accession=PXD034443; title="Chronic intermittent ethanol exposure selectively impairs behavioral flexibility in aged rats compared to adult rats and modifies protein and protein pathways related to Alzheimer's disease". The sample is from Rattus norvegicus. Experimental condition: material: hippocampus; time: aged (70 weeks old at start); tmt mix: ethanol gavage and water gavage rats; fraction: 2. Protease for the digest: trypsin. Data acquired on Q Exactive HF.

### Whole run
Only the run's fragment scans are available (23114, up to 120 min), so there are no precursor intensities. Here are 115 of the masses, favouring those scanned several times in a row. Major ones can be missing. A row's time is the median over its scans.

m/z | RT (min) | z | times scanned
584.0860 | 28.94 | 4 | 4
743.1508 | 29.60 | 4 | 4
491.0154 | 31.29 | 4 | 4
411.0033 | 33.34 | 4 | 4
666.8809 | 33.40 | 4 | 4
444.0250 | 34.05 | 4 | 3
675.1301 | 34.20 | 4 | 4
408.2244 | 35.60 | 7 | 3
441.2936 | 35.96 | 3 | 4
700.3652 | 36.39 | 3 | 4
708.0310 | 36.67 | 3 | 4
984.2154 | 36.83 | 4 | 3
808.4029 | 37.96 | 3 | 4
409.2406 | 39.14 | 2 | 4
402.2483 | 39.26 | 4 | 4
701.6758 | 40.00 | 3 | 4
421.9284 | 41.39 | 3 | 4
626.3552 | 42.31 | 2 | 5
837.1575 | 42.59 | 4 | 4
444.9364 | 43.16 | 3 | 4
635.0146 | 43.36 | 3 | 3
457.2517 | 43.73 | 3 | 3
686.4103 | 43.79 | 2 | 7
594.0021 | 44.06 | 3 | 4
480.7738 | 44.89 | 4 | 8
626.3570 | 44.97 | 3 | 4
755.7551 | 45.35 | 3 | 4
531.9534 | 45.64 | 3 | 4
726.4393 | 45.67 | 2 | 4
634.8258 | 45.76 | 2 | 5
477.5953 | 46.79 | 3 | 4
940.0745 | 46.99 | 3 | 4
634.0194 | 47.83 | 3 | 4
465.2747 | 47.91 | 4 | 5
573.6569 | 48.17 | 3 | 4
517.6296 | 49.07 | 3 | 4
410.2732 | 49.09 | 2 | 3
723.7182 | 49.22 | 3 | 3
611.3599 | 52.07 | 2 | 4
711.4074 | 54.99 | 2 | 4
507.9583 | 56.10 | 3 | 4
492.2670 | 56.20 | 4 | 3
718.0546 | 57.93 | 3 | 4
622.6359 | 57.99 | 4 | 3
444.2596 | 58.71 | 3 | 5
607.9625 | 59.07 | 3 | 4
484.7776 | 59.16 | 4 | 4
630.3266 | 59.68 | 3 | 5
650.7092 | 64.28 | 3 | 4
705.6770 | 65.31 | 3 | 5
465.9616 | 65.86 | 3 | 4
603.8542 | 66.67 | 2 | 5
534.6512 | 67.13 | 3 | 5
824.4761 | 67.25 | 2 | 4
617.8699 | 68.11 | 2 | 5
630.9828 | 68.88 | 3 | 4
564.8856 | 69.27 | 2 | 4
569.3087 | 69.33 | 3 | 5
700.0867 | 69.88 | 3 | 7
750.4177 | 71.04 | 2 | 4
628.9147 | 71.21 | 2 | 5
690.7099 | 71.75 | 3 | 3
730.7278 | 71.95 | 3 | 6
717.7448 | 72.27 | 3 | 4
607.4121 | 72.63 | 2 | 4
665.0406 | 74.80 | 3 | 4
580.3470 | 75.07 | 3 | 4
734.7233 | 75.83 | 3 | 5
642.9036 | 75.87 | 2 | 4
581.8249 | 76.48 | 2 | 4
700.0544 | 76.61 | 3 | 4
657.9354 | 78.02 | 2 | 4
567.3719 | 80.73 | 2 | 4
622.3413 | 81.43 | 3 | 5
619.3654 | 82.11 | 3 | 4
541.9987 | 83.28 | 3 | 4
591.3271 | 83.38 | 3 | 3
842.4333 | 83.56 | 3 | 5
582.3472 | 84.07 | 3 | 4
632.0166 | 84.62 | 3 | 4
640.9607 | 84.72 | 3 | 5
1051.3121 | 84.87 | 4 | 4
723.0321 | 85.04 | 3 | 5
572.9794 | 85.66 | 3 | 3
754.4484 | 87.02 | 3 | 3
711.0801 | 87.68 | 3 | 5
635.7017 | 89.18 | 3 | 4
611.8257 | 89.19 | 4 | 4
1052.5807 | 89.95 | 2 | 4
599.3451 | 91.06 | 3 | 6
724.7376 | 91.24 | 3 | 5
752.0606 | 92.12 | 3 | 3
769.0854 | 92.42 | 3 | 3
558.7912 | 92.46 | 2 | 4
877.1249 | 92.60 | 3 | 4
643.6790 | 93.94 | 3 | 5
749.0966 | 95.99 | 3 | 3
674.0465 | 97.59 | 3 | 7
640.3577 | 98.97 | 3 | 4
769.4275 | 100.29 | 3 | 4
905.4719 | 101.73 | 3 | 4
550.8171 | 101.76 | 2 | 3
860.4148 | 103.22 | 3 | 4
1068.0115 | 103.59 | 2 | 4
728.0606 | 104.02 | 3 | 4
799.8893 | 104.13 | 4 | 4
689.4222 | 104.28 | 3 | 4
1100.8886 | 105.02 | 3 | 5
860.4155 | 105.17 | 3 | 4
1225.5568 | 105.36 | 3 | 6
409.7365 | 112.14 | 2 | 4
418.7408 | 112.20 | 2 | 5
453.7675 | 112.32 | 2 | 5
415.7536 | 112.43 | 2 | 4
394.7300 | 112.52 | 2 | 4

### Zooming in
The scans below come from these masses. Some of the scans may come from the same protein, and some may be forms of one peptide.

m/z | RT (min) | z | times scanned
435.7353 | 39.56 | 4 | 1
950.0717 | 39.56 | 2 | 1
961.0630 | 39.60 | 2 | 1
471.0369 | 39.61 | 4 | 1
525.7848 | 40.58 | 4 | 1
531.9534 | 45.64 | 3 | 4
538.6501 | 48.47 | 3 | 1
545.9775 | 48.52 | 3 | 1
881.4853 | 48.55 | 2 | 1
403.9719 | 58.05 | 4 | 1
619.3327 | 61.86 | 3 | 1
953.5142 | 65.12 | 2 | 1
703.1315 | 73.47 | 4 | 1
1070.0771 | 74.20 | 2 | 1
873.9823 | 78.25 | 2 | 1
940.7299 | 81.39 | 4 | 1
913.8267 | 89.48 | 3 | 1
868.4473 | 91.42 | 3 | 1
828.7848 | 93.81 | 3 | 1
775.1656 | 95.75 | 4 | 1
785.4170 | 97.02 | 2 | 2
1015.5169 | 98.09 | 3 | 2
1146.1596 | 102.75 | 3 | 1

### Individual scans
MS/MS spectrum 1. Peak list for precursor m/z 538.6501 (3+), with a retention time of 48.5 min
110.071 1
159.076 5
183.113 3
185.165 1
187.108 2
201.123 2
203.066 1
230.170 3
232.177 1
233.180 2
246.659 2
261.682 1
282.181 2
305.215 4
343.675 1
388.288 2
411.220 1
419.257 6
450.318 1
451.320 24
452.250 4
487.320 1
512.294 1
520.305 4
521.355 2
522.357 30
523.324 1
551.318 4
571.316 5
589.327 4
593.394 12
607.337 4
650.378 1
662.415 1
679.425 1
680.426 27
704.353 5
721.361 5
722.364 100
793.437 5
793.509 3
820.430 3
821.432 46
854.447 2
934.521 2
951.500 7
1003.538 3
Annotation: [(451.320, "y1+"), (522.357, "y2+"), (261.682, "y2++"), (593.394, "y3+"), (680.426, "y4+"), (793.509, "y5+"), (419.257, "b1+"), (520.305, "b2+"), (607.337, "b3+"), (722.364, "b4+"), (821.432, "b5+"), (934.521, "b6+"), (662.415, "y4-H2O+"), (589.327, "b3-H2O+"), (704.353, "b4-H2O+"), (1003.538, "b7-H2O+"), (793.437, "a5+"), (159.076, "internal-SA"), (183.113, "internal-IS-H2O"), (201.123, "internal-IS"), (203.066, "internal-SD"), (305.215, "tag ion")]
Ranking:
- [TMTpro]-NTSDVISAAK[TMTpro] (almost certain)
From: Catenin alpha-1 (Ctnna1, Q5U302)

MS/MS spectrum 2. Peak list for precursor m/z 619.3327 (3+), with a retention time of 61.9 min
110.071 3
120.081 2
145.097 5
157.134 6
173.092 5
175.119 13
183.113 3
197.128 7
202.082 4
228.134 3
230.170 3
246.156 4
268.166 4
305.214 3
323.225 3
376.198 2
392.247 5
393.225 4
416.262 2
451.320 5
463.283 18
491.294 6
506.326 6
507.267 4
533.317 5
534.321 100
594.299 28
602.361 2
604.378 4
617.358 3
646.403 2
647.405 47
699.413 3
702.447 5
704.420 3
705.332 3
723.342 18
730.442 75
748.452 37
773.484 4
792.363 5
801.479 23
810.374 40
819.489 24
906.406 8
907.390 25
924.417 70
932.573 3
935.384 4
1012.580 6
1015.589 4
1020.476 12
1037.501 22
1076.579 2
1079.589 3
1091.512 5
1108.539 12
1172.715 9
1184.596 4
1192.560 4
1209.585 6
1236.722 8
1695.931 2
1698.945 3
Annotation: [(175.119, "y1+"), (246.156, "y2+"), (393.225, "y3+"), (507.267, "y4+"), (594.299, "y5+"), (723.342, "y6+"), (810.374, "y7+"), (924.417, "y8+"), (1037.501, "y9+"), (1108.539, "y10+"), (1209.585, "y11+"), (392.247, "b1+"), (463.283, "b2+"), (534.321, "b3+"), (647.405, "b4+"), (748.452, "b5+"), (819.489, "b6+"), (932.573, "b7+"), (376.198, "y3-NH3+"), (705.332, "y6-H2O+"), (792.363, "y7-H2O+"), (906.406, "y8-H2O+"), (907.390, "y8-NH3+"), (1020.476, "y9-NH3+"), (1091.512, "y10-NH3+"), (1192.560, "y11-NH3+"), (730.442, "b5-H2O+"), (801.479, "b6-H2O+"), (506.326, "a3+"), (145.097, "internal-TA-CO"), (173.092, "internal-TA"), (202.082, "internal-NS"), (228.134, "internal-LN"), (120.081, "imm(F)"), (305.214, "tag ion")]
Ranking:
- [TMTpro]-SAAITALNSESNFAR (almost certain)
From: Citrate synthase, mitochondrial (Cs, Q8VHF5)

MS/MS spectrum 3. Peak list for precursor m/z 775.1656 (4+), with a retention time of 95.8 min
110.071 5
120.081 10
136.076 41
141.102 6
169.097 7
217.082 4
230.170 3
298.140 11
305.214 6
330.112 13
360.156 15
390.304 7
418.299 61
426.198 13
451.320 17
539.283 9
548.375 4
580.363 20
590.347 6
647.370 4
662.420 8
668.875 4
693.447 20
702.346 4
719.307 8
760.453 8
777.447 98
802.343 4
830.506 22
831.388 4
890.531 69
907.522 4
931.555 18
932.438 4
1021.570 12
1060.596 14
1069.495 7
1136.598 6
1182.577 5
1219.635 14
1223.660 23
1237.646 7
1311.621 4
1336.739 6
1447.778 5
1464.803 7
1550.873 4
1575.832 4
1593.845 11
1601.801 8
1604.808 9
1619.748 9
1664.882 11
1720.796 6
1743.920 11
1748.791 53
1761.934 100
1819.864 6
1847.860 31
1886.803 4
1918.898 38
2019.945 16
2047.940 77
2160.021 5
Annotation: [(451.320, "y1+"), (580.363, "y2+"), (693.447, "y3+"), (830.506, "y4+"), (931.555, "y5+"), (1060.596, "y6+"), (1223.660, "y7+"), (668.875, "y8++"), (1464.803, "y9+"), (1593.845, "y10+"), (1664.882, "y11+"), (418.299, "b1+"), (662.420, "b3+"), (777.447, "b4+"), (890.531, "b5+"), (1021.570, "b6+"), (1136.598, "b7+"), (1237.646, "b8+"), (1447.778, "y9-NH3+"), (1575.832, "y10-H2O+"), (1219.635, "b8-H2O+"), (390.304, "a1+"), (141.102, "internal-PA-CO"), (169.097, "internal-PA"), (217.082, "internal-DT"), (298.140, "internal-PAE"), (360.156, "internal-PFD"), (426.198, "internal-PAEQ"), (539.283, "internal-PAEQL"), (702.346, "internal-PAEQLY"), (719.307, "internal-PFDLMD"), (110.071, "imm(H)"), (120.081, "imm(F)"), (136.076, "imm(Y)"), (305.214, "tag ion")]
Ranking:
- [TMTpro]-IPFDLMDTVPAEQLYETHLEK[TMTpro] (almost certain)
From: Rho GTPase-activating protein 35 (Arhgap35, P81128)

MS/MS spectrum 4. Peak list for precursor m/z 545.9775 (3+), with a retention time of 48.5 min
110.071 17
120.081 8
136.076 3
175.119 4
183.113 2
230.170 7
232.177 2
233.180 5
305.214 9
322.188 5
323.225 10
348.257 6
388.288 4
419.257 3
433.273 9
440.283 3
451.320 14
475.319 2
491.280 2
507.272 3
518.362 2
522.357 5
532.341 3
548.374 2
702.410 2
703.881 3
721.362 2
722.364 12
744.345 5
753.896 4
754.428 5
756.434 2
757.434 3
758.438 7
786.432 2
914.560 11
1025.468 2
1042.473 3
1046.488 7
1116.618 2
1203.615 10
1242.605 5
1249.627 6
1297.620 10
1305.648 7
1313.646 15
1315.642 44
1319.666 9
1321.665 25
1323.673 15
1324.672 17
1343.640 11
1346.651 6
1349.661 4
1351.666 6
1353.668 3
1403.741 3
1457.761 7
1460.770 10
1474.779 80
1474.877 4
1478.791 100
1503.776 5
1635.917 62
Annotation: -
Ranking: no peptide assigned

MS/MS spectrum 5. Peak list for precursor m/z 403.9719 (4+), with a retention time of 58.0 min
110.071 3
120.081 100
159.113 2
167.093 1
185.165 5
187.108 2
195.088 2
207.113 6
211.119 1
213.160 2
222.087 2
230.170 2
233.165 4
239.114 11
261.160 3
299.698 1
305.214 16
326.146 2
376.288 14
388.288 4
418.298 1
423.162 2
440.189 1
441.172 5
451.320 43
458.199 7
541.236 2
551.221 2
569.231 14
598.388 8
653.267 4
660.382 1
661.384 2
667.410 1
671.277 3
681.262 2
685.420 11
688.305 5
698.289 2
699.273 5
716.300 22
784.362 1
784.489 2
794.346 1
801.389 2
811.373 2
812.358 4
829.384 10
Annotation: [(451.320, "y1+"), (598.388, "y2+"), (299.698, "y2++"), (685.420, "y3+"), (784.489, "y4+"), (239.114, "b2+"), (326.146, "b3+"), (441.172, "b4+"), (569.231, "b5+"), (716.300, "b6+"), (829.384, "b7+"), (667.410, "y3-H2O+"), (423.162, "b4-H2O+"), (551.221, "b5-H2O+"), (698.289, "b6-H2O+"), (699.273, "b6-NH3+"), (811.373, "b7-H2O+"), (812.358, "b7-NH3+"), (211.119, "a2+"), (541.236, "a5+"), (688.305, "a6+"), (801.389, "a7+"), (159.113, "internal-VS-CO"), (185.165, "internal-LV-CO"), (187.108, "internal-VS"), (213.160, "internal-LV"), (233.165, "internal-FL-CO"), (261.160, "internal-FL"), (110.071, "imm(H)"), (120.081, "imm(F)"), (305.214, "tag ion")]
Ranking:
- THSDQFLVSFK[TMTpro] (almost certain)
From: ATP synthase F(1) complex subunit gamma, mitochondrial (Atp5f1c, P35435)

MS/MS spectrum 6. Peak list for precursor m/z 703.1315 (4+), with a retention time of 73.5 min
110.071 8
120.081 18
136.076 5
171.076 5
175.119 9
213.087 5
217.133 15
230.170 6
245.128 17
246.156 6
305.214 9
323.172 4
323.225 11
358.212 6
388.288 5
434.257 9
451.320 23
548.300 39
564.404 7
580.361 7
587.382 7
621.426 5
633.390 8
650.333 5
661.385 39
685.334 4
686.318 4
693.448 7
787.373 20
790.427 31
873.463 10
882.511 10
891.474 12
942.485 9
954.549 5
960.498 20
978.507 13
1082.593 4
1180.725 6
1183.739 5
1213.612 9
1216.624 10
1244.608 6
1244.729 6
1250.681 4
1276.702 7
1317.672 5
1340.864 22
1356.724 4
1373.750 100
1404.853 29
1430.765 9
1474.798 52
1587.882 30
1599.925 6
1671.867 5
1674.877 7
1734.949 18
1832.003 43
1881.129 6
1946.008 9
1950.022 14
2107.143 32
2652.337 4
Annotation: [(175.119, "y1+"), (246.156, "y2+"), (787.373, "y6+"), (1276.702, "y8+"), (1373.750, "y9+"), (1474.798, "y10+"), (1587.882, "y11+"), (1734.949, "y12+"), (1832.003, "y13+"), (434.257, "b1+"), (548.300, "b2+"), (661.385, "b3+"), (790.427, "b4+"), (891.474, "b5+"), (978.507, "b6+"), (1356.724, "y9-NH3+"), (873.463, "b5-H2O+"), (960.498, "b6-H2O+"), (633.390, "a3+"), (217.133, "internal-PF-CO"), (245.128, "internal-PF"), (358.212, "internal-PFI"), (587.382, "internal-PGK[TMTpro]"), (120.081, "imm(F)"), (305.214, "tag ion")]
Ranking:
- [TMTpro]-ENLETSPFITPGK[TMTpro]PWEEAR (almost certain)
From: Rho GTPase-activating protein 35 (Arhgap35, P81128)

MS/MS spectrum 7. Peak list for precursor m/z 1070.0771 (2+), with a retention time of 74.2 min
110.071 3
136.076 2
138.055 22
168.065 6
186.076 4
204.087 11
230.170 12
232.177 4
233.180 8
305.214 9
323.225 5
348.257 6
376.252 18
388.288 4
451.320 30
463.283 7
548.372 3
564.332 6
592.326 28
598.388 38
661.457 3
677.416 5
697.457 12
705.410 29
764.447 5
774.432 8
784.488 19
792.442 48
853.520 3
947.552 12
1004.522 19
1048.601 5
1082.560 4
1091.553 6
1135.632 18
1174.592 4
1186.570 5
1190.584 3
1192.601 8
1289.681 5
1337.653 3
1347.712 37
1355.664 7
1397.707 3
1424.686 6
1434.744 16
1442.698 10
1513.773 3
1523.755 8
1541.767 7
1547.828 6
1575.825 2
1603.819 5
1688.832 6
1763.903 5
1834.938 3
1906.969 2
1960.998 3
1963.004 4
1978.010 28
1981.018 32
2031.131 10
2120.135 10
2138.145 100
Annotation: [(451.320, "y1+"), (598.388, "y2+"), (697.457, "y3+"), (784.488, "y4+"), (947.552, "y5+"), (1048.601, "y6+"), (1135.632, "y7+"), (1347.712, "y9+"), (1434.744, "y10+"), (1547.828, "y11+"), (1763.903, "y13+"), (376.252, "b1+"), (463.283, "b2+"), (592.326, "b3+"), (705.410, "b4+"), (792.442, "b5+"), (1004.522, "b7+"), (1091.553, "b8+"), (1192.601, "b9+"), (1355.664, "b10+"), (1442.698, "b11+"), (1541.767, "b12+"), (1688.832, "b13+"), (1174.592, "b9-H2O+"), (1337.653, "b10-H2O+"), (1424.686, "b11-H2O+"), (1523.755, "b12-H2O+"), (348.257, "a1+"), (564.332, "a3+"), (677.416, "a4+"), (764.447, "a5+"), (1513.773, "a12+"), (136.076, "imm(Y)"), (305.214, "tag ion")]
Ranking:
- [TMTpro]-ASELSPDSTYSVFK[TMTpro] (almost certain)
From: SKI3 subunit of superkiller complex (Skic3, D3ZL50)

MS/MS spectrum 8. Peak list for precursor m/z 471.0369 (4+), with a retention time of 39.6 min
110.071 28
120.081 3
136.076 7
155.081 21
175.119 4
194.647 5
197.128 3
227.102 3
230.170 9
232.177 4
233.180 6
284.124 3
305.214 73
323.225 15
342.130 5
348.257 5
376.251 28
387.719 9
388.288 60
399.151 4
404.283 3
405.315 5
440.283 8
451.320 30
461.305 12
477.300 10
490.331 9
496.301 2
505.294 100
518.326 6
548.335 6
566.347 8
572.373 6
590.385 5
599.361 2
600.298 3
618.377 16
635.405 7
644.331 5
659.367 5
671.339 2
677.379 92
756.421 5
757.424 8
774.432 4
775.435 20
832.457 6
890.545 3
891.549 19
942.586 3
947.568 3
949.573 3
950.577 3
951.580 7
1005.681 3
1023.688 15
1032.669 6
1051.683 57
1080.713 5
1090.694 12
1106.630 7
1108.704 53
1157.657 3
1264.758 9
Annotation: [(451.320, "y1+"), (566.347, "y2+"), (677.379, "y3+"), (774.432, "y4+"), (387.719, "y4++"), (376.251, "b1+"), (505.294, "b2+"), (618.377, "b3+"), (548.335, "y2-H2O+"), (659.367, "y3-H2O+"), (756.421, "y4-H2O+"), (1032.669, "b4-H2O+"), (348.257, "a1+"), (477.300, "a2+"), (590.385, "a3+"), (305.214, "tag ion")]
Ranking:
- [TMTpro]-AEIK[TMTpro]GPE[Dehydrated]DK[TMTpro] (more likely than not)
- [TMTpro]-AEIK[TMTpro]GPED[Dehydrated]K[TMTpro] (less likely)
The peaks do not settle the modification site.
From: ATP synthase F(1) complex subunit gamma, mitochondrial (Atp5f1c, P35435)

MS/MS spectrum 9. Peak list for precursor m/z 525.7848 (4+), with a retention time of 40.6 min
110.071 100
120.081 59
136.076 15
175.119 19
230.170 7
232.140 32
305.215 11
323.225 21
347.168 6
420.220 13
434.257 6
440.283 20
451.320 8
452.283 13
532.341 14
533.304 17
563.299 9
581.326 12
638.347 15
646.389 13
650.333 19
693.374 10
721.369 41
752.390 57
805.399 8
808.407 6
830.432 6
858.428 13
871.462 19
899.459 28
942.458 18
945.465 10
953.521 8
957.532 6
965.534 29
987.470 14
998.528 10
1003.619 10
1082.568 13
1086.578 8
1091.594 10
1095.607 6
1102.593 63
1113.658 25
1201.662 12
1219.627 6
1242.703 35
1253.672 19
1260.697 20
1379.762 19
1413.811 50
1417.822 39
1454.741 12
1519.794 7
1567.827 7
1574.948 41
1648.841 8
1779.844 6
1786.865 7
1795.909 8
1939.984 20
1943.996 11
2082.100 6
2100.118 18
Annotation: [(175.119, "y1+"), (232.140, "y2+"), (347.168, "y3+"), (965.534, "y6+"), (1102.593, "y7+"), (1201.662, "y8+"), (1519.794, "y11+"), (1648.841, "y12+"), (452.283, "b1+"), (581.326, "b2+"), (638.347, "b3+"), (752.390, "b4+"), (899.459, "b5+"), (998.528, "b6+"), (871.462, "a5+"), (2100.118, "parent+"), (110.071, "imm(H)"), (120.081, "imm(F)"), (305.215, "tag ion")]
Ranking:
- [TMTpro]-FEGNFVHGEK[TMTpro]N[Deamidated]GR (almost certain)
From: Histone-lysine N-methyltransferase SETD7 (Setd7, A0A8I6A0F7)

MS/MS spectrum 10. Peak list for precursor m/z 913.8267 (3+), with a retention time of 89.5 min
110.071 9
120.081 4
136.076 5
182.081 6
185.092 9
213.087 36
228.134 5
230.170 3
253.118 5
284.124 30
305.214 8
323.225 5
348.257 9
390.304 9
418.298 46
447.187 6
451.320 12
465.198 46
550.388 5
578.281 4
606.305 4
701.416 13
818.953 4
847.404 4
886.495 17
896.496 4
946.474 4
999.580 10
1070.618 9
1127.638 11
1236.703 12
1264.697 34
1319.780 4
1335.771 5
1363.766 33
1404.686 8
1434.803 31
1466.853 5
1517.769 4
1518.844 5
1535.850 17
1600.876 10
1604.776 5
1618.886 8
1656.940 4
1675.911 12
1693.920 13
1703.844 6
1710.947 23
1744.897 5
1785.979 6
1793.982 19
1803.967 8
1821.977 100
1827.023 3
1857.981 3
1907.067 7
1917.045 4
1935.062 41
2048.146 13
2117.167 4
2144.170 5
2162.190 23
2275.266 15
Annotation: [(182.081, "y1+"), (253.118, "y2+"), (465.198, "y4+"), (578.281, "y5+"), (418.298, "b1+"), (701.416, "b4+"), (886.495, "b6+"), (999.580, "b7+"), (1070.618, "b8+"), (1127.638, "b9+"), (1264.697, "b10+"), (1363.766, "b11+"), (1434.803, "b12+"), (1535.850, "b13+"), (818.953, "b14++"), (1693.920, "b15+"), (1821.977, "b16+"), (1935.062, "b17+"), (2048.146, "b18+"), (2162.190, "b19+"), (2275.266, "b20+"), (447.187, "y4-H2O+"), (1618.886, "b14-H2O+"), (1675.911, "b15-H2O+"), (1803.967, "b16-H2O+"), (1917.045, "b17-H2O+"), (2144.170, "b19-H2O+"), (390.304, "a1+"), (1236.703, "a10+"), (1335.771, "a11+"), (1793.982, "a16+"), (1907.067, "a17+"), (185.092, "internal-PD-CO"), (213.087, "internal-PD"), (228.134, "internal-LN"), (284.124, "internal-PAD"), (110.071, "imm(H)"), (136.076, "imm(Y)"), (305.214, "tag ion")]
Ranking:
- [TMTpro]-IPADQGIAGHVATTGQILNIPDAY (almost certain)
From: cGMP-dependent 3',5'-cyclic phosphodiesterase (Pde2a, Q01062)

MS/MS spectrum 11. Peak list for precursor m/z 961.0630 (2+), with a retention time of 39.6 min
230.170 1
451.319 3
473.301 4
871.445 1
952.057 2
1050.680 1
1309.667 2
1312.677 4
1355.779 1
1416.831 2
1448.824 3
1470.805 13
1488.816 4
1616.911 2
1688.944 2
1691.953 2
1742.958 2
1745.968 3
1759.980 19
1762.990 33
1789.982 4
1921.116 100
Annotation: [(451.319, "y1+"), (871.445, "y5+"), (1416.831, "y7+"), (1050.680, "b4+"), (1355.779, "b7+"), (1470.805, "b8+"), (952.057, "parent-H2O++"), (1921.116, "parent+")]
Ranking:
- [TMTpro]-AEIK[TMTpro]GPEDK[TMTpro] and a sodium ion in place of a proton (+21.982 Da), position not fixed by the fragments (about even)
From: ATP synthase F(1) complex subunit gamma, mitochondrial (Atp5f1c, P35435), if the peptide is right

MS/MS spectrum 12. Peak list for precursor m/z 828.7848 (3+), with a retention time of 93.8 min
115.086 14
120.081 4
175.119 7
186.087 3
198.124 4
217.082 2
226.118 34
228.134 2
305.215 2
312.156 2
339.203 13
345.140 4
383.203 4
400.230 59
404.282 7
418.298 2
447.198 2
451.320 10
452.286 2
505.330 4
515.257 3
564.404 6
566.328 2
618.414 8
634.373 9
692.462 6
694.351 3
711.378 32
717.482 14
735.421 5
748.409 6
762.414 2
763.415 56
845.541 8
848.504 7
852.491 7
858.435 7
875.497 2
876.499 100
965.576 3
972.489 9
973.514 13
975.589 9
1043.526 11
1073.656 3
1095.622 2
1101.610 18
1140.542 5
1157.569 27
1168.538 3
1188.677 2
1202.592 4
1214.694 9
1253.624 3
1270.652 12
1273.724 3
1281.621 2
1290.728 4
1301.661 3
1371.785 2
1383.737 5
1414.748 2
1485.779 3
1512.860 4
Annotation: [(175.119, "y1+"), (400.230, "y3+"), (515.257, "y4+"), (711.378, "y6+"), (972.489, "y8+"), (1043.526, "y9+"), (1157.569, "y10+"), (1270.652, "y11+"), (1383.737, "y12+"), (404.282, "b1+"), (505.330, "b2+"), (634.373, "b3+"), (763.415, "b4+"), (876.499, "b5+"), (1101.610, "b7+"), (1214.694, "b8+"), (1512.860, "b11+"), (383.203, "y3-NH3+"), (694.351, "y6-NH3+"), (1140.542, "y10-NH3+"), (1253.624, "y11-NH3+"), (735.421, "a4+"), (848.504, "a5+"), (186.087, "internal-NA"), (198.124, "internal-PQ-CO"), (226.118, "internal-PQ"), (228.134, "internal-IN"), (312.156, "internal-PVD"), (339.203, "internal-LPQ"), (447.198, "internal-NANF"), (452.286, "internal-LPQL"), (566.328, "internal-PQLIN"), (120.081, "imm(F)"), (305.215, "tag ion")]
Ranking:
- [TMTpro]-VTEELPQLINANFPVDPQR (almost certain)
From: S-formylglutathione hydrolase (Esd, B0BNE5)

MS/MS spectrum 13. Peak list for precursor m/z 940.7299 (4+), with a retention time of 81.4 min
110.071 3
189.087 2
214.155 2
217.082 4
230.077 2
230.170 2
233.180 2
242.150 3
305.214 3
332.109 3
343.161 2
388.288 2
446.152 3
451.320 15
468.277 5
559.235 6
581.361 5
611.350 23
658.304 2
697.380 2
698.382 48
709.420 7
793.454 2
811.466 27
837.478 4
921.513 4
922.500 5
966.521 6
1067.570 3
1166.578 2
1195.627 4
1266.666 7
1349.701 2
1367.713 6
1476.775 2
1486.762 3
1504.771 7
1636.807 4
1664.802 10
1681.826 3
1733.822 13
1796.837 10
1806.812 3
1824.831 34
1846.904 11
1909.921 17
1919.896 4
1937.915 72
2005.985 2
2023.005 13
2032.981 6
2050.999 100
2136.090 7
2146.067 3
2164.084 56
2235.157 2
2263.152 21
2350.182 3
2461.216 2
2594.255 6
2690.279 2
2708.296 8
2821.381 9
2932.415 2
Annotation: [(451.320, "y1+"), (611.350, "y2+"), (698.382, "y3+"), (811.466, "y4+"), (468.277, "b1+"), (581.361, "b2+"), (709.420, "b3+"), (837.478, "b4+"), (966.521, "b5+"), (1067.570, "b6+"), (1195.627, "b7+"), (1266.666, "b8+"), (1367.713, "b9+"), (1504.771, "b10+"), (1664.802, "b11+"), (1824.831, "b12+"), (1937.915, "b13+"), (2050.999, "b14+"), (2164.084, "b15+"), (2263.152, "b16+"), (2350.182, "b17+"), (2594.255, "b19+"), (2708.296, "b20+"), (2821.381, "b21+"), (793.454, "y4-H2O+"), (921.513, "y5-H2O+"), (922.500, "y5-NH3+"), (1349.701, "b9-H2O+"), (1486.762, "b10-H2O+"), (1806.812, "b12-H2O+"), (1919.896, "b13-H2O+"), (2032.981, "b14-H2O+"), (2146.067, "b15-H2O+"), (2461.216, "b18-H2O+"), (2690.279, "b20-H2O+"), (2932.415, "b22-NH3+"), (1476.775, "a10+"), (1636.807, "a11+"), (1796.837, "a12+"), (1909.921, "a13+"), (2023.005, "a14+"), (2136.090, "a15+"), (2235.157, "a16+"), (189.087, "internal-SE-CO"), (214.155, "internal-LQ-CO"), (217.082, "internal-SE"), (230.077, "internal-DN"), (242.150, "internal-LQ"), (332.109, "internal-SED"), (343.161, "internal-DNL"), (446.152, "internal-SEDN"), (110.071, "imm(H)"), (305.214, "tag ion")]
Ranking:
- [TMTpro]-YLQQETQATHC[Carbamidomethyl]C[Carbamidomethyl]LLLVSEDNLQLSC[Carbamidomethyl]K[TMTpro] (almost certain)
From: cGMP-dependent 3',5'-cyclic phosphodiesterase (Pde2a, Q01062)

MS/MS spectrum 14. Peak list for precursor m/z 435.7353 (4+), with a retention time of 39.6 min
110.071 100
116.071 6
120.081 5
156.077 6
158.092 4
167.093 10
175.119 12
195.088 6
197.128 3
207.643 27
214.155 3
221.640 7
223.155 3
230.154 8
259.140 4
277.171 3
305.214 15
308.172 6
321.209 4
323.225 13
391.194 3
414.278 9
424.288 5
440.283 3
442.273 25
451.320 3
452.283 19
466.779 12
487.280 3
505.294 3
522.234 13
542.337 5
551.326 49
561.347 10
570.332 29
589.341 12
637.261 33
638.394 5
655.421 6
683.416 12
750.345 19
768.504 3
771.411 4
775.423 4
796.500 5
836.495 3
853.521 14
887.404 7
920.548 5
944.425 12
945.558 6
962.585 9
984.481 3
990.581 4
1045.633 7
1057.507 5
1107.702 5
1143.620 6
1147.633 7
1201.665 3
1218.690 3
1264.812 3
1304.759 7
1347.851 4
Annotation: [(175.119, "y1+"), (391.194, "y3+"), (522.234, "y4+"), (637.261, "y5+"), (750.345, "y6+"), (887.404, "y7+"), (944.425, "y8+"), (1057.507, "y9+"), (442.273, "b1+"), (221.640, "b1++"), (570.332, "b2+"), (683.416, "b3+"), (796.500, "b4+"), (853.521, "b5+"), (990.581, "b6+"), (1218.690, "b8+"), (158.092, "y1-NH3+"), (259.140, "y2-NH3+"), (836.495, "b5-NH3+"), (487.280, "b6-NH3++"), (1201.665, "b8-NH3+"), (414.278, "a1+"), (542.337, "a2+"), (655.421, "a3+"), (768.504, "a4+"), (962.585, "a6+"), (167.093, "internal-GH-CO"), (195.088, "internal-GH"), (308.172, "internal-LGH"), (110.071, "imm(H)"), (305.214, "tag ion")]
Ranking:
- [TMTpro]-HQLLGHIDMDTR (almost certain)
From: Cytoplasmic dynein 2 heavy chain 1 (Dync2h1, Q9JJ79)

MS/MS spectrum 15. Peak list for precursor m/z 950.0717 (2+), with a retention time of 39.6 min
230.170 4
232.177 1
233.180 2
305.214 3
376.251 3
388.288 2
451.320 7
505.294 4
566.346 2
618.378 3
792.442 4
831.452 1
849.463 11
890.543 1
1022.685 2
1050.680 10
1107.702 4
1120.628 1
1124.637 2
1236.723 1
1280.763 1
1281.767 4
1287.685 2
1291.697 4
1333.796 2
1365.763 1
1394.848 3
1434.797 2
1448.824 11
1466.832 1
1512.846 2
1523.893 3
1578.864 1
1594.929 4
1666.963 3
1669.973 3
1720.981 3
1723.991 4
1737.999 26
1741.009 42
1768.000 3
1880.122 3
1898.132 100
Annotation: [(451.320, "y1+"), (566.346, "y2+"), (792.442, "y4+"), (849.463, "y5+"), (1281.767, "y6+"), (1394.848, "y7+"), (1523.893, "y8+"), (376.251, "b1+"), (505.294, "b2+"), (618.378, "b3+"), (1050.680, "b4+"), (1107.702, "b5+"), (1333.796, "b7+"), (1448.824, "b8+"), (831.452, "y5-H2O+"), (1022.685, "a4+"), (305.214, "tag ion")]
Ranking:
- [TMTpro]-AEIK[TMTpro]GPEDK[TMTpro] (almost certain)
From: ATP synthase F(1) complex subunit gamma, mitochondrial (Atp5f1c, P35435)

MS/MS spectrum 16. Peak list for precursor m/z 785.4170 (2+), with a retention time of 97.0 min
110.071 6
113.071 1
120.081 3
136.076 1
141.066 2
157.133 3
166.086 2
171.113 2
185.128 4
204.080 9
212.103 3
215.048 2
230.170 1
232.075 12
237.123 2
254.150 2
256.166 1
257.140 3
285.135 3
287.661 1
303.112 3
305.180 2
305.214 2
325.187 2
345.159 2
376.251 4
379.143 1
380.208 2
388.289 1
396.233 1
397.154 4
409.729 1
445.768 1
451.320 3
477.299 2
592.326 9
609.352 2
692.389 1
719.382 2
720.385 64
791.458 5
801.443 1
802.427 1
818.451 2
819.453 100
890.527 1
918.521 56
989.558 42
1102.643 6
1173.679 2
Annotation: [(166.086, "y1+"), (237.123, "y2+"), (397.154, "y3+"), (376.251, "b1+"), (477.299, "b2+"), (592.326, "b3+"), (720.385, "b4+"), (819.453, "b5+"), (918.521, "b6+"), (989.558, "b7+"), (1102.643, "b8+"), (1173.679, "b9+"), (379.143, "y3-H2O+"), (801.443, "b5-H2O+"), (802.427, "b5-NH3+"), (692.389, "a4+"), (791.458, "a5+"), (890.527, "a6+"), (157.133, "internal-AL-CO"), (171.113, "internal-VA"), (185.128, "internal-AL"), (204.080, "internal-AC[Carbamidomethyl]-CO"), (232.075, "internal-AC[Carbamidomethyl]"), (256.166, "internal-ALA"), (303.112, "internal-AC[Carbamidomethyl]A"), (345.159, "internal-LAC[Carbamidomethyl]"), (120.081, "imm(F)"), (305.214, "tag ion")]
Ranking:
- [TMTpro]-ATDQVVALAC[Carbamidomethyl]AF (almost certain)
From: cGMP-dependent 3',5'-cyclic phosphodiesterase (Pde2a, Q01062)

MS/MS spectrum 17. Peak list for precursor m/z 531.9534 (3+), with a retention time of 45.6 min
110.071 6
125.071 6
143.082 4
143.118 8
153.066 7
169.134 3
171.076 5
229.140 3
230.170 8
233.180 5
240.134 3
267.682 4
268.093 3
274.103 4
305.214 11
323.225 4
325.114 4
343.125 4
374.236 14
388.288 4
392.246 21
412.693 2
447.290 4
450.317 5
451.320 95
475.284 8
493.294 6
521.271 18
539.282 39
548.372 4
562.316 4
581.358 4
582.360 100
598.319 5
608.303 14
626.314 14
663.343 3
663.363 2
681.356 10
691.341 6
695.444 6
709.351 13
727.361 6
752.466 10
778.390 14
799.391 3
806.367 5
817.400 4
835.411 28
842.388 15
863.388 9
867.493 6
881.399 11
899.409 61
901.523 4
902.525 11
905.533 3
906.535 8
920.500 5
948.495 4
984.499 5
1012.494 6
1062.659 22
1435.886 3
Annotation: [(451.320, "y1+"), (582.360, "y2+"), (695.444, "y3+"), (752.466, "y4+"), (867.493, "y5+"), (392.246, "b1+"), (539.282, "b2+"), (626.314, "b3+"), (727.361, "b4+"), (842.388, "b5+"), (899.409, "b6+"), (1012.494, "b7+"), (475.284, "b2-CH4SO+"), (521.271, "b2-H2O+"), (562.316, "b3-CH4SO+"), (608.303, "b3-H2O+"), (663.363, "b4-CH4SO+"), (709.351, "b4-H2O+"), (778.390, "b5-CH4SO+"), (835.411, "b6-CH4SO+"), (881.399, "b6-H2O+"), (948.495, "b7-CH4SO+"), (598.319, "a3+"), (984.499, "a7+"), (274.103, "internal-TDG"), (305.214, "tag ion")]
Ranking:
- [TMTpro]-SM[Oxidation]STDGLMK[TMTpro] (almost certain)
From: Citrate synthase, mitochondrial (Cs, Q8VHF5)

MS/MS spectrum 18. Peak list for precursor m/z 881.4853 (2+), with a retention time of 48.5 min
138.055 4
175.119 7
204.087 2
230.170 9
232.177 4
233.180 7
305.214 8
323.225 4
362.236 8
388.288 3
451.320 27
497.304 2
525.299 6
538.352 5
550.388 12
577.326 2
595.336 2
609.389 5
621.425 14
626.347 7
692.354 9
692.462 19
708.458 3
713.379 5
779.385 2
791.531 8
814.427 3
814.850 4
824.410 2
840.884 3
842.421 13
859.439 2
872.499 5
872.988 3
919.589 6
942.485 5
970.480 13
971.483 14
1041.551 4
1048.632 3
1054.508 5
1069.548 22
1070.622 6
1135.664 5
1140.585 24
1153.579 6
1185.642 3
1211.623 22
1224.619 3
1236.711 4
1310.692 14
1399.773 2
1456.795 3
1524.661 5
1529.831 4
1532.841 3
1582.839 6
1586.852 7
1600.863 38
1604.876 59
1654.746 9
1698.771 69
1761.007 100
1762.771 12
Annotation: [(451.320, "y1+"), (538.352, "y2+"), (609.389, "y3+"), (708.458, "y4+"), (1070.622, "y7+"), (1185.642, "y8+"), (362.236, "b1+"), (577.326, "b3+"), (692.354, "b4+"), (779.385, "b5+"), (1054.508, "b7+"), (1153.579, "b8+"), (1224.619, "b9+"), (305.214, "tag ion")]
Ranking:
- [TMTpro]-GTNN[Deamidated]SFQVASK[TMTpro] (highly likely)
From: cGMP-dependent 3',5'-cyclic phosphodiesterase (Pde2a, Q01062)

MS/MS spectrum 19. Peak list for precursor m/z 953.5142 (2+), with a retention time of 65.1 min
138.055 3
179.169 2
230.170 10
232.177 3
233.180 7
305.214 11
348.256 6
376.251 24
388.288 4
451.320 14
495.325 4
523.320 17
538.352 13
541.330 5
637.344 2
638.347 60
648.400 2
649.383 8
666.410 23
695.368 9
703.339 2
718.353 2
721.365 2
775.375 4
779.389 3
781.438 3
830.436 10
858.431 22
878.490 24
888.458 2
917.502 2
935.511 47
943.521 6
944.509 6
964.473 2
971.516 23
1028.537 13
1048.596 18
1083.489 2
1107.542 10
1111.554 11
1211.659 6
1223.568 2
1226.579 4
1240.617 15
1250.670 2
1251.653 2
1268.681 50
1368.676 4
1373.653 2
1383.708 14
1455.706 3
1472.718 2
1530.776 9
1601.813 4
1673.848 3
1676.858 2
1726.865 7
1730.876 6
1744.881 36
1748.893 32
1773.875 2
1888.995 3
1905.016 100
Annotation: [(451.320, "y1+"), (538.352, "y2+"), (666.410, "y3+"), (781.438, "y4+"), (878.490, "y5+"), (935.511, "y6+"), (1048.596, "y7+"), (1211.659, "y8+"), (1268.681, "y9+"), (1383.708, "y10+"), (1530.776, "y11+"), (376.251, "b1+"), (523.320, "b2+"), (638.347, "b3+"), (695.368, "b4+"), (858.431, "b5+"), (971.516, "b6+"), (1028.537, "b7+"), (1240.617, "b9+"), (1368.676, "b10+"), (1455.706, "b11+"), (648.400, "y3-H2O+"), (649.383, "y3-NH3+"), (917.502, "y6-H2O+"), (1250.670, "y9-H2O+"), (1251.653, "y9-NH3+"), (348.256, "a1+"), (495.325, "a2+"), (830.436, "a5+"), (943.521, "a6+"), (944.509, "parent-H2O++"), (305.214, "tag ion")]
Ranking:
- [TMTpro]-AFN[Deamidated]GYLGPDQSK[TMTpro] (almost certain)
From: S-formylglutathione hydrolase (Esd, B0BNE5)

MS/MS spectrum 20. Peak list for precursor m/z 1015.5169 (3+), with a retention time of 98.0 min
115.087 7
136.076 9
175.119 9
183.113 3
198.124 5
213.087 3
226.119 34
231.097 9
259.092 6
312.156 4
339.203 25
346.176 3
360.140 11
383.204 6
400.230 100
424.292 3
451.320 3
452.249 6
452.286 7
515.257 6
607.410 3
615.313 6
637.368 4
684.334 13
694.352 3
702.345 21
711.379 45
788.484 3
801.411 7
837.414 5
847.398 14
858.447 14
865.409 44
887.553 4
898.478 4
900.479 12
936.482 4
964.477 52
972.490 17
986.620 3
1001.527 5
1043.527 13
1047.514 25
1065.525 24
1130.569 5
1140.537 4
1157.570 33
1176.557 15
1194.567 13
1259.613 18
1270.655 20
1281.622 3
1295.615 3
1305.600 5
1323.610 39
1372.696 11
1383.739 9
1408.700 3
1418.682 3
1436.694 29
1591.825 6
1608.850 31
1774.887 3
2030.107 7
Against scan 12, the neutral mass is about 560.20 Da heavier. The peaks in common include that scan's y3+, y4+, y6+, y8+, y9+, y10+, y11+ and y12+. Shifted by that mass: scan 12's b1+ to 964.477 (b5+ here), b2+ to 1065.525 (b6+ here), b3+ to 1194.567 (b7+ here), b4+ to 1323.610 (b8+ here), b5+ to 1436.694 (b9+ here).
Annotation: [(175.119, "y1+"), (400.230, "y3+"), (515.257, "y4+"), (711.379, "y6+"), (858.447, "y7+"), (972.490, "y8+"), (1043.527, "y9+"), (1157.570, "y10+"), (1270.655, "y11+"), (1383.739, "y12+"), (1608.850, "y14+"), (452.249, "b1+"), (615.313, "b2+"), (702.345, "b3+"), (865.409, "b4+"), (964.477, "b5+"), (1065.525, "b6+"), (1194.567, "b7+"), (1323.610, "b8+"), (1436.694, "b9+"), (1774.887, "b12+"), (383.204, "y3-NH3+"), (694.352, "y6-NH3+"), (1140.537, "y10-NH3+"), (1591.825, "y14-NH3+"), (684.334, "b3-H2O+"), (801.411, "b4-CH4SO+"), (847.398, "b4-H2O+"), (900.479, "b5-CH4SO+"), (1001.527, "b6-CH4SO+"), (1047.514, "b6-H2O+"), (1130.569, "b7-CH4SO+"), (1176.557, "b7-H2O+"), (1259.613, "b8-CH4SO+"), (1305.600, "b8-H2O+"), (1372.696, "b9-CH4SO+"), (1418.682, "b9-H2O+"), (837.414, "a4+"), (936.482, "a5+"), (1295.615, "a8+"), (1408.700, "a9+"), (198.124, "internal-PQ-CO"), (213.087, "internal-DP"), (226.119, "internal-PQ"), (231.097, "internal-TE"), (259.092, "internal-EE"), (312.156, "internal-PVD"), (339.203, "internal-LPQ"), (360.140, "internal-TEE"), (452.286, "internal-LPQL"), (637.368, "internal-PQLINA"), (136.076, "imm(Y)")]
Ranking:
- [TMTpro]-M[Oxidation]YSYVTEELPQLINANFPVDPQR (almost certain)
From: S-formylglutathione hydrolase (Esd, B0BNE5)

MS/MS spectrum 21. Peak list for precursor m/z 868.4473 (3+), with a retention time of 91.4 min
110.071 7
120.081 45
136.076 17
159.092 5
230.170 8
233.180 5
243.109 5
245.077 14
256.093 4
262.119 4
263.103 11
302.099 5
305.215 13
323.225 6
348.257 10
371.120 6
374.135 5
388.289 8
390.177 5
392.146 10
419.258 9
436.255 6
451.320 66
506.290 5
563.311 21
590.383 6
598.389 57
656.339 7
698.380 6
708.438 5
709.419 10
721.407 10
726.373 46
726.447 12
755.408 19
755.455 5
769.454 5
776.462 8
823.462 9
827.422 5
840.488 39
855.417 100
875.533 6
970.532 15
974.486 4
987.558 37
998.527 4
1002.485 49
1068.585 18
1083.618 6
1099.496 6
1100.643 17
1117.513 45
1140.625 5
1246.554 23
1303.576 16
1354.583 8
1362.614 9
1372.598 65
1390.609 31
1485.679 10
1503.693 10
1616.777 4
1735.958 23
Annotation: [(451.320, "y1+"), (598.389, "y2+"), (726.447, "y3+"), (840.488, "y4+"), (987.558, "y5+"), (1100.643, "y6+"), (419.258, "b1+"), (506.290, "b2+"), (563.311, "b3+"), (726.373, "b4+"), (855.417, "b5+"), (1002.485, "b6+"), (1117.513, "b7+"), (1246.554, "b8+"), (1303.576, "b9+"), (1390.609, "b10+"), (1503.693, "b11+"), (1616.777, "b12+"), (708.438, "y3-H2O+"), (709.419, "y3-NH3+"), (823.462, "y4-NH3+"), (970.532, "y5-NH3+"), (1083.618, "y6-NH3+"), (1099.496, "b7-H2O+"), (1372.598, "b10-H2O+"), (1485.679, "b11-H2O+"), (698.380, "a4+"), (827.422, "a5+"), (974.486, "a6+"), (1362.614, "a10+"), (243.109, "internal-NQ"), (245.077, "internal-DE"), (262.119, "internal-FN"), (263.103, "internal-FD"), (302.099, "internal-DEG"), (374.135, "internal-EFD-H2O"), (390.177, "internal-FNQ"), (392.146, "internal-EFD"), (120.081, "imm(F)"), (136.076, "imm(Y)"), (305.215, "tag ion")]
Ranking:
- [TMTpro]-NSGYEFDEGSIIFNQFK[TMTpro] (almost certain)
From: ATP synthase F(1) complex subunit gamma, mitochondrial (Atp5f1c, P35435)

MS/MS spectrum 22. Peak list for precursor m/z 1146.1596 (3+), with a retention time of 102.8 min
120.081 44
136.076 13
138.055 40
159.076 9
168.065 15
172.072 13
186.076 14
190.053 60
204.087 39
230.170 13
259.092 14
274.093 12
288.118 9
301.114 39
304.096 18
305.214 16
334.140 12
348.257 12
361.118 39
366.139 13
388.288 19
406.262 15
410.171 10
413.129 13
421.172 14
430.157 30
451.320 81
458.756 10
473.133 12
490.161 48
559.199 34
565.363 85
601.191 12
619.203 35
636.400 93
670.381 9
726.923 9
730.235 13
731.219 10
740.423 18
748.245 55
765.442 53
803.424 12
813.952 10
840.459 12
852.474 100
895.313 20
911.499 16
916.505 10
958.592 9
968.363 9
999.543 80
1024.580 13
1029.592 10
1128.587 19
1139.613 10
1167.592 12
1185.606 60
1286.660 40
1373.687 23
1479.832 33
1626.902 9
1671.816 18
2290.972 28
Annotation: [(451.320, "y1+"), (565.363, "y2+"), (636.400, "y3+"), (765.442, "y4+"), (852.474, "y5+"), (999.543, "y6+"), (1128.587, "y7+"), (1185.606, "y8+"), (1286.660, "y9+"), (1373.687, "y10+"), (190.053, "b1+"), (304.096, "b2+"), (361.118, "b3+"), (490.161, "b4+"), (619.203, "b5+"), (748.245, "b6+"), (895.313, "b7+"), (1167.592, "y8-H2O+"), (473.133, "b4-NH3+"), (601.191, "b5-H2O+"), (730.235, "b6-H2O+"), (731.219, "b6-NH3+"), (159.076, "internal-TG"), (172.072, "internal-NG"), (259.092, "internal-EE"), (288.118, "internal-TGE"), (301.114, "internal-NGE"), (334.140, "internal-FDA"), (410.171, "internal-FFD"), (421.172, "internal-TGFD"), (430.157, "internal-NGEE"), (120.081, "imm(F)"), (305.214, "tag ion")]
Ranking:
- [Acetyl]-M[Oxidation]NGEEEFFDAVTGFDSDNSTGEFSEANK[TMTpro] (almost certain)
From: Oxysterol-binding protein (Osbpl2, A6KMB6)

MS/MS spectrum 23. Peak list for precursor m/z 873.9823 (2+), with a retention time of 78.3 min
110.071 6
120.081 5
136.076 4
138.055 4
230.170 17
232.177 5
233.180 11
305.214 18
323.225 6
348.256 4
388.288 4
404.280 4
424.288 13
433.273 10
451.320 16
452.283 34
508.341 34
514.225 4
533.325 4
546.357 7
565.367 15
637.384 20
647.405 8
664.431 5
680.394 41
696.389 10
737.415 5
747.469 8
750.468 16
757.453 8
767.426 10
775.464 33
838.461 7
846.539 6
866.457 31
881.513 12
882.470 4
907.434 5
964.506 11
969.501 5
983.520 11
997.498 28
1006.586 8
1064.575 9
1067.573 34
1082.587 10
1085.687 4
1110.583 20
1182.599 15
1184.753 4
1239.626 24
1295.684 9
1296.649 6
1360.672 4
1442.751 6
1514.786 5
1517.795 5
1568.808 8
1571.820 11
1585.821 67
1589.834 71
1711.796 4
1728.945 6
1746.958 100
Annotation: [(451.320, "y1+"), (508.341, "y2+"), (637.384, "y3+"), (750.468, "y4+"), (881.513, "y5+"), (1067.573, "y7+"), (1182.599, "y8+"), (1295.684, "y9+"), (452.283, "b1+"), (565.367, "b2+"), (680.394, "b3+"), (737.415, "b4+"), (866.457, "b5+"), (997.498, "b6+"), (1110.583, "b7+"), (1239.626, "b8+"), (1296.649, "b9+"), (424.288, "a1+"), (838.461, "a5+"), (969.501, "a6+"), (1082.587, "a7+"), (1746.958, "parent+"), (120.081, "imm(F)"), (305.214, "tag ion")]
Ranking:
- [TMTpro]-FIDGEMLEGK[TMTpro] (almost certain)
From: Histone-lysine N-methyltransferase SETD7 (Setd7, A0A8I6A0F7)

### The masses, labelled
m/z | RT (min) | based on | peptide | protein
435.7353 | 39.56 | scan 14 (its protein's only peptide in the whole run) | [TMTpro]-HQLLGHIDMDTR | Dync2h1 (rests on one peptide)
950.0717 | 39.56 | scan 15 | [TMTpro]-AEIK[TMTpro]GPEDK[TMTpro] | Atp5f1c
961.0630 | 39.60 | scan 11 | [TMTpro]-AEIK[TMTpro]GPEDK[TMTpro] with a sodium ion in place of a proton (+21.982 Da) (unlocalised) (only a guess) | Atp5f1c, if the peptide is right
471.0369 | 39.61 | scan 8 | [TMTpro]-AEIK[TMTpro]GPE[Dehydrated]DK[TMTpro] (site uncertain) | Atp5f1c
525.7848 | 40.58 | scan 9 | [TMTpro]-FEGNFVHGEK[TMTpro]N[Deamidated]GR | Setd7
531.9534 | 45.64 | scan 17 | [TMTpro]-SM[Oxidation]STDGLMK[TMTpro] | Cs
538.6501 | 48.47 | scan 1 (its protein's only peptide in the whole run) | [TMTpro]-NTSDVISAAK[TMTpro] | Ctnna1 (rests on one peptide)
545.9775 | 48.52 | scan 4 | unlabelled | -
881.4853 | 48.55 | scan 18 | [TMTpro]-GTNN[Deamidated]SFQVASK[TMTpro] | Pde2a
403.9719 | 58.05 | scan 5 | THSDQFLVSFK[TMTpro] | Atp5f1c
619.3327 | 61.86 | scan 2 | [TMTpro]-SAAITALNSESNFAR | Cs
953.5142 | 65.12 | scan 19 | [TMTpro]-AFN[Deamidated]GYLGPDQSK[TMTpro] | Esd
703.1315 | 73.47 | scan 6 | [TMTpro]-ENLETSPFITPGK[TMTpro]PWEEAR | Arhgap35
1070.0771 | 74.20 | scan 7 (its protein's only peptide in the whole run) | [TMTpro]-ASELSPDSTYSVFK[TMTpro] | Skic3 (rests on one peptide)
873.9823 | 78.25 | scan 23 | [TMTpro]-FIDGEMLEGK[TMTpro] | Setd7
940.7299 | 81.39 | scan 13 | [TMTpro]-YLQQETQATHC[Carbamidomethyl]C[Carbamidomethyl]LLLVSEDNLQLSC[Carbamidomethyl]K[TMTpro] | Pde2a
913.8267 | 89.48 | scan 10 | [TMTpro]-IPADQGIAGHVATTGQILNIPDAY | Pde2a
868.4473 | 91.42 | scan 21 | [TMTpro]-NSGYEFDEGSIIFNQFK[TMTpro] | Atp5f1c
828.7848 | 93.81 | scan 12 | [TMTpro]-VTEELPQLINANFPVDPQR | Esd
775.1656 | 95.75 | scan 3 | [TMTpro]-IPFDLMDTVPAEQLYETHLEK[TMTpro] | Arhgap35
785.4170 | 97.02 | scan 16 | [TMTpro]-ATDQVVALAC[Carbamidomethyl]AF | Pde2a
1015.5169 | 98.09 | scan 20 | [TMTpro]-M[Oxidation]YSYVTEELPQLINANFPVDPQR | Esd
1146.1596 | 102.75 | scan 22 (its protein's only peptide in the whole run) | [Acetyl]-M[Oxidation]NGEEEFFDAVTGFDSDNSTGEFSEANK[TMTpro] | Osbpl2 (rests on one peptide)

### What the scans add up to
- Scans 2 and 17: 2 peptides of Citrate synthase, mitochondrial (Cs, Q8VHF5). These scans cover residues 169-183 and 451-459 of its 466 residues.
- Scans 3 and 6: 2 peptides of Rho GTPase-activating protein 35 (Arhgap35, P81128). These scans cover residues 402-422 and 438-456 of its 1499 residues.
- Scans 5, 8, 15 and 21: 3 peptides of ATP synthase F(1) complex subunit gamma, mitochondrial (Atp5f1c, P35435). These scans cover residues 55-63, 119-129 and 150-166 of its 273 residues. Scan 11 may belong here too.
- Scans 9 and 23: 2 peptides of Histone-lysine N-methyltransferase SETD7 (Setd7, A0A8I6A0F7). These scans cover residues 37-49 and 160-169 of its 367 residues.
- Scans 10, 13, 16 and 18: 4 peptides of cGMP-dependent 3',5'-cyclic phosphodiesterase (Pde2a, Q01062). These scans cover residues 239-264, 327-338, 447-470 and 690-700 of its 928 residues.
- Scans 12, 19 and 20: 3 peptides of S-formylglutathione hydrolase (Esd, B0BNE5). These scans cover residues 120-142 and 187-198 of its 282 residues.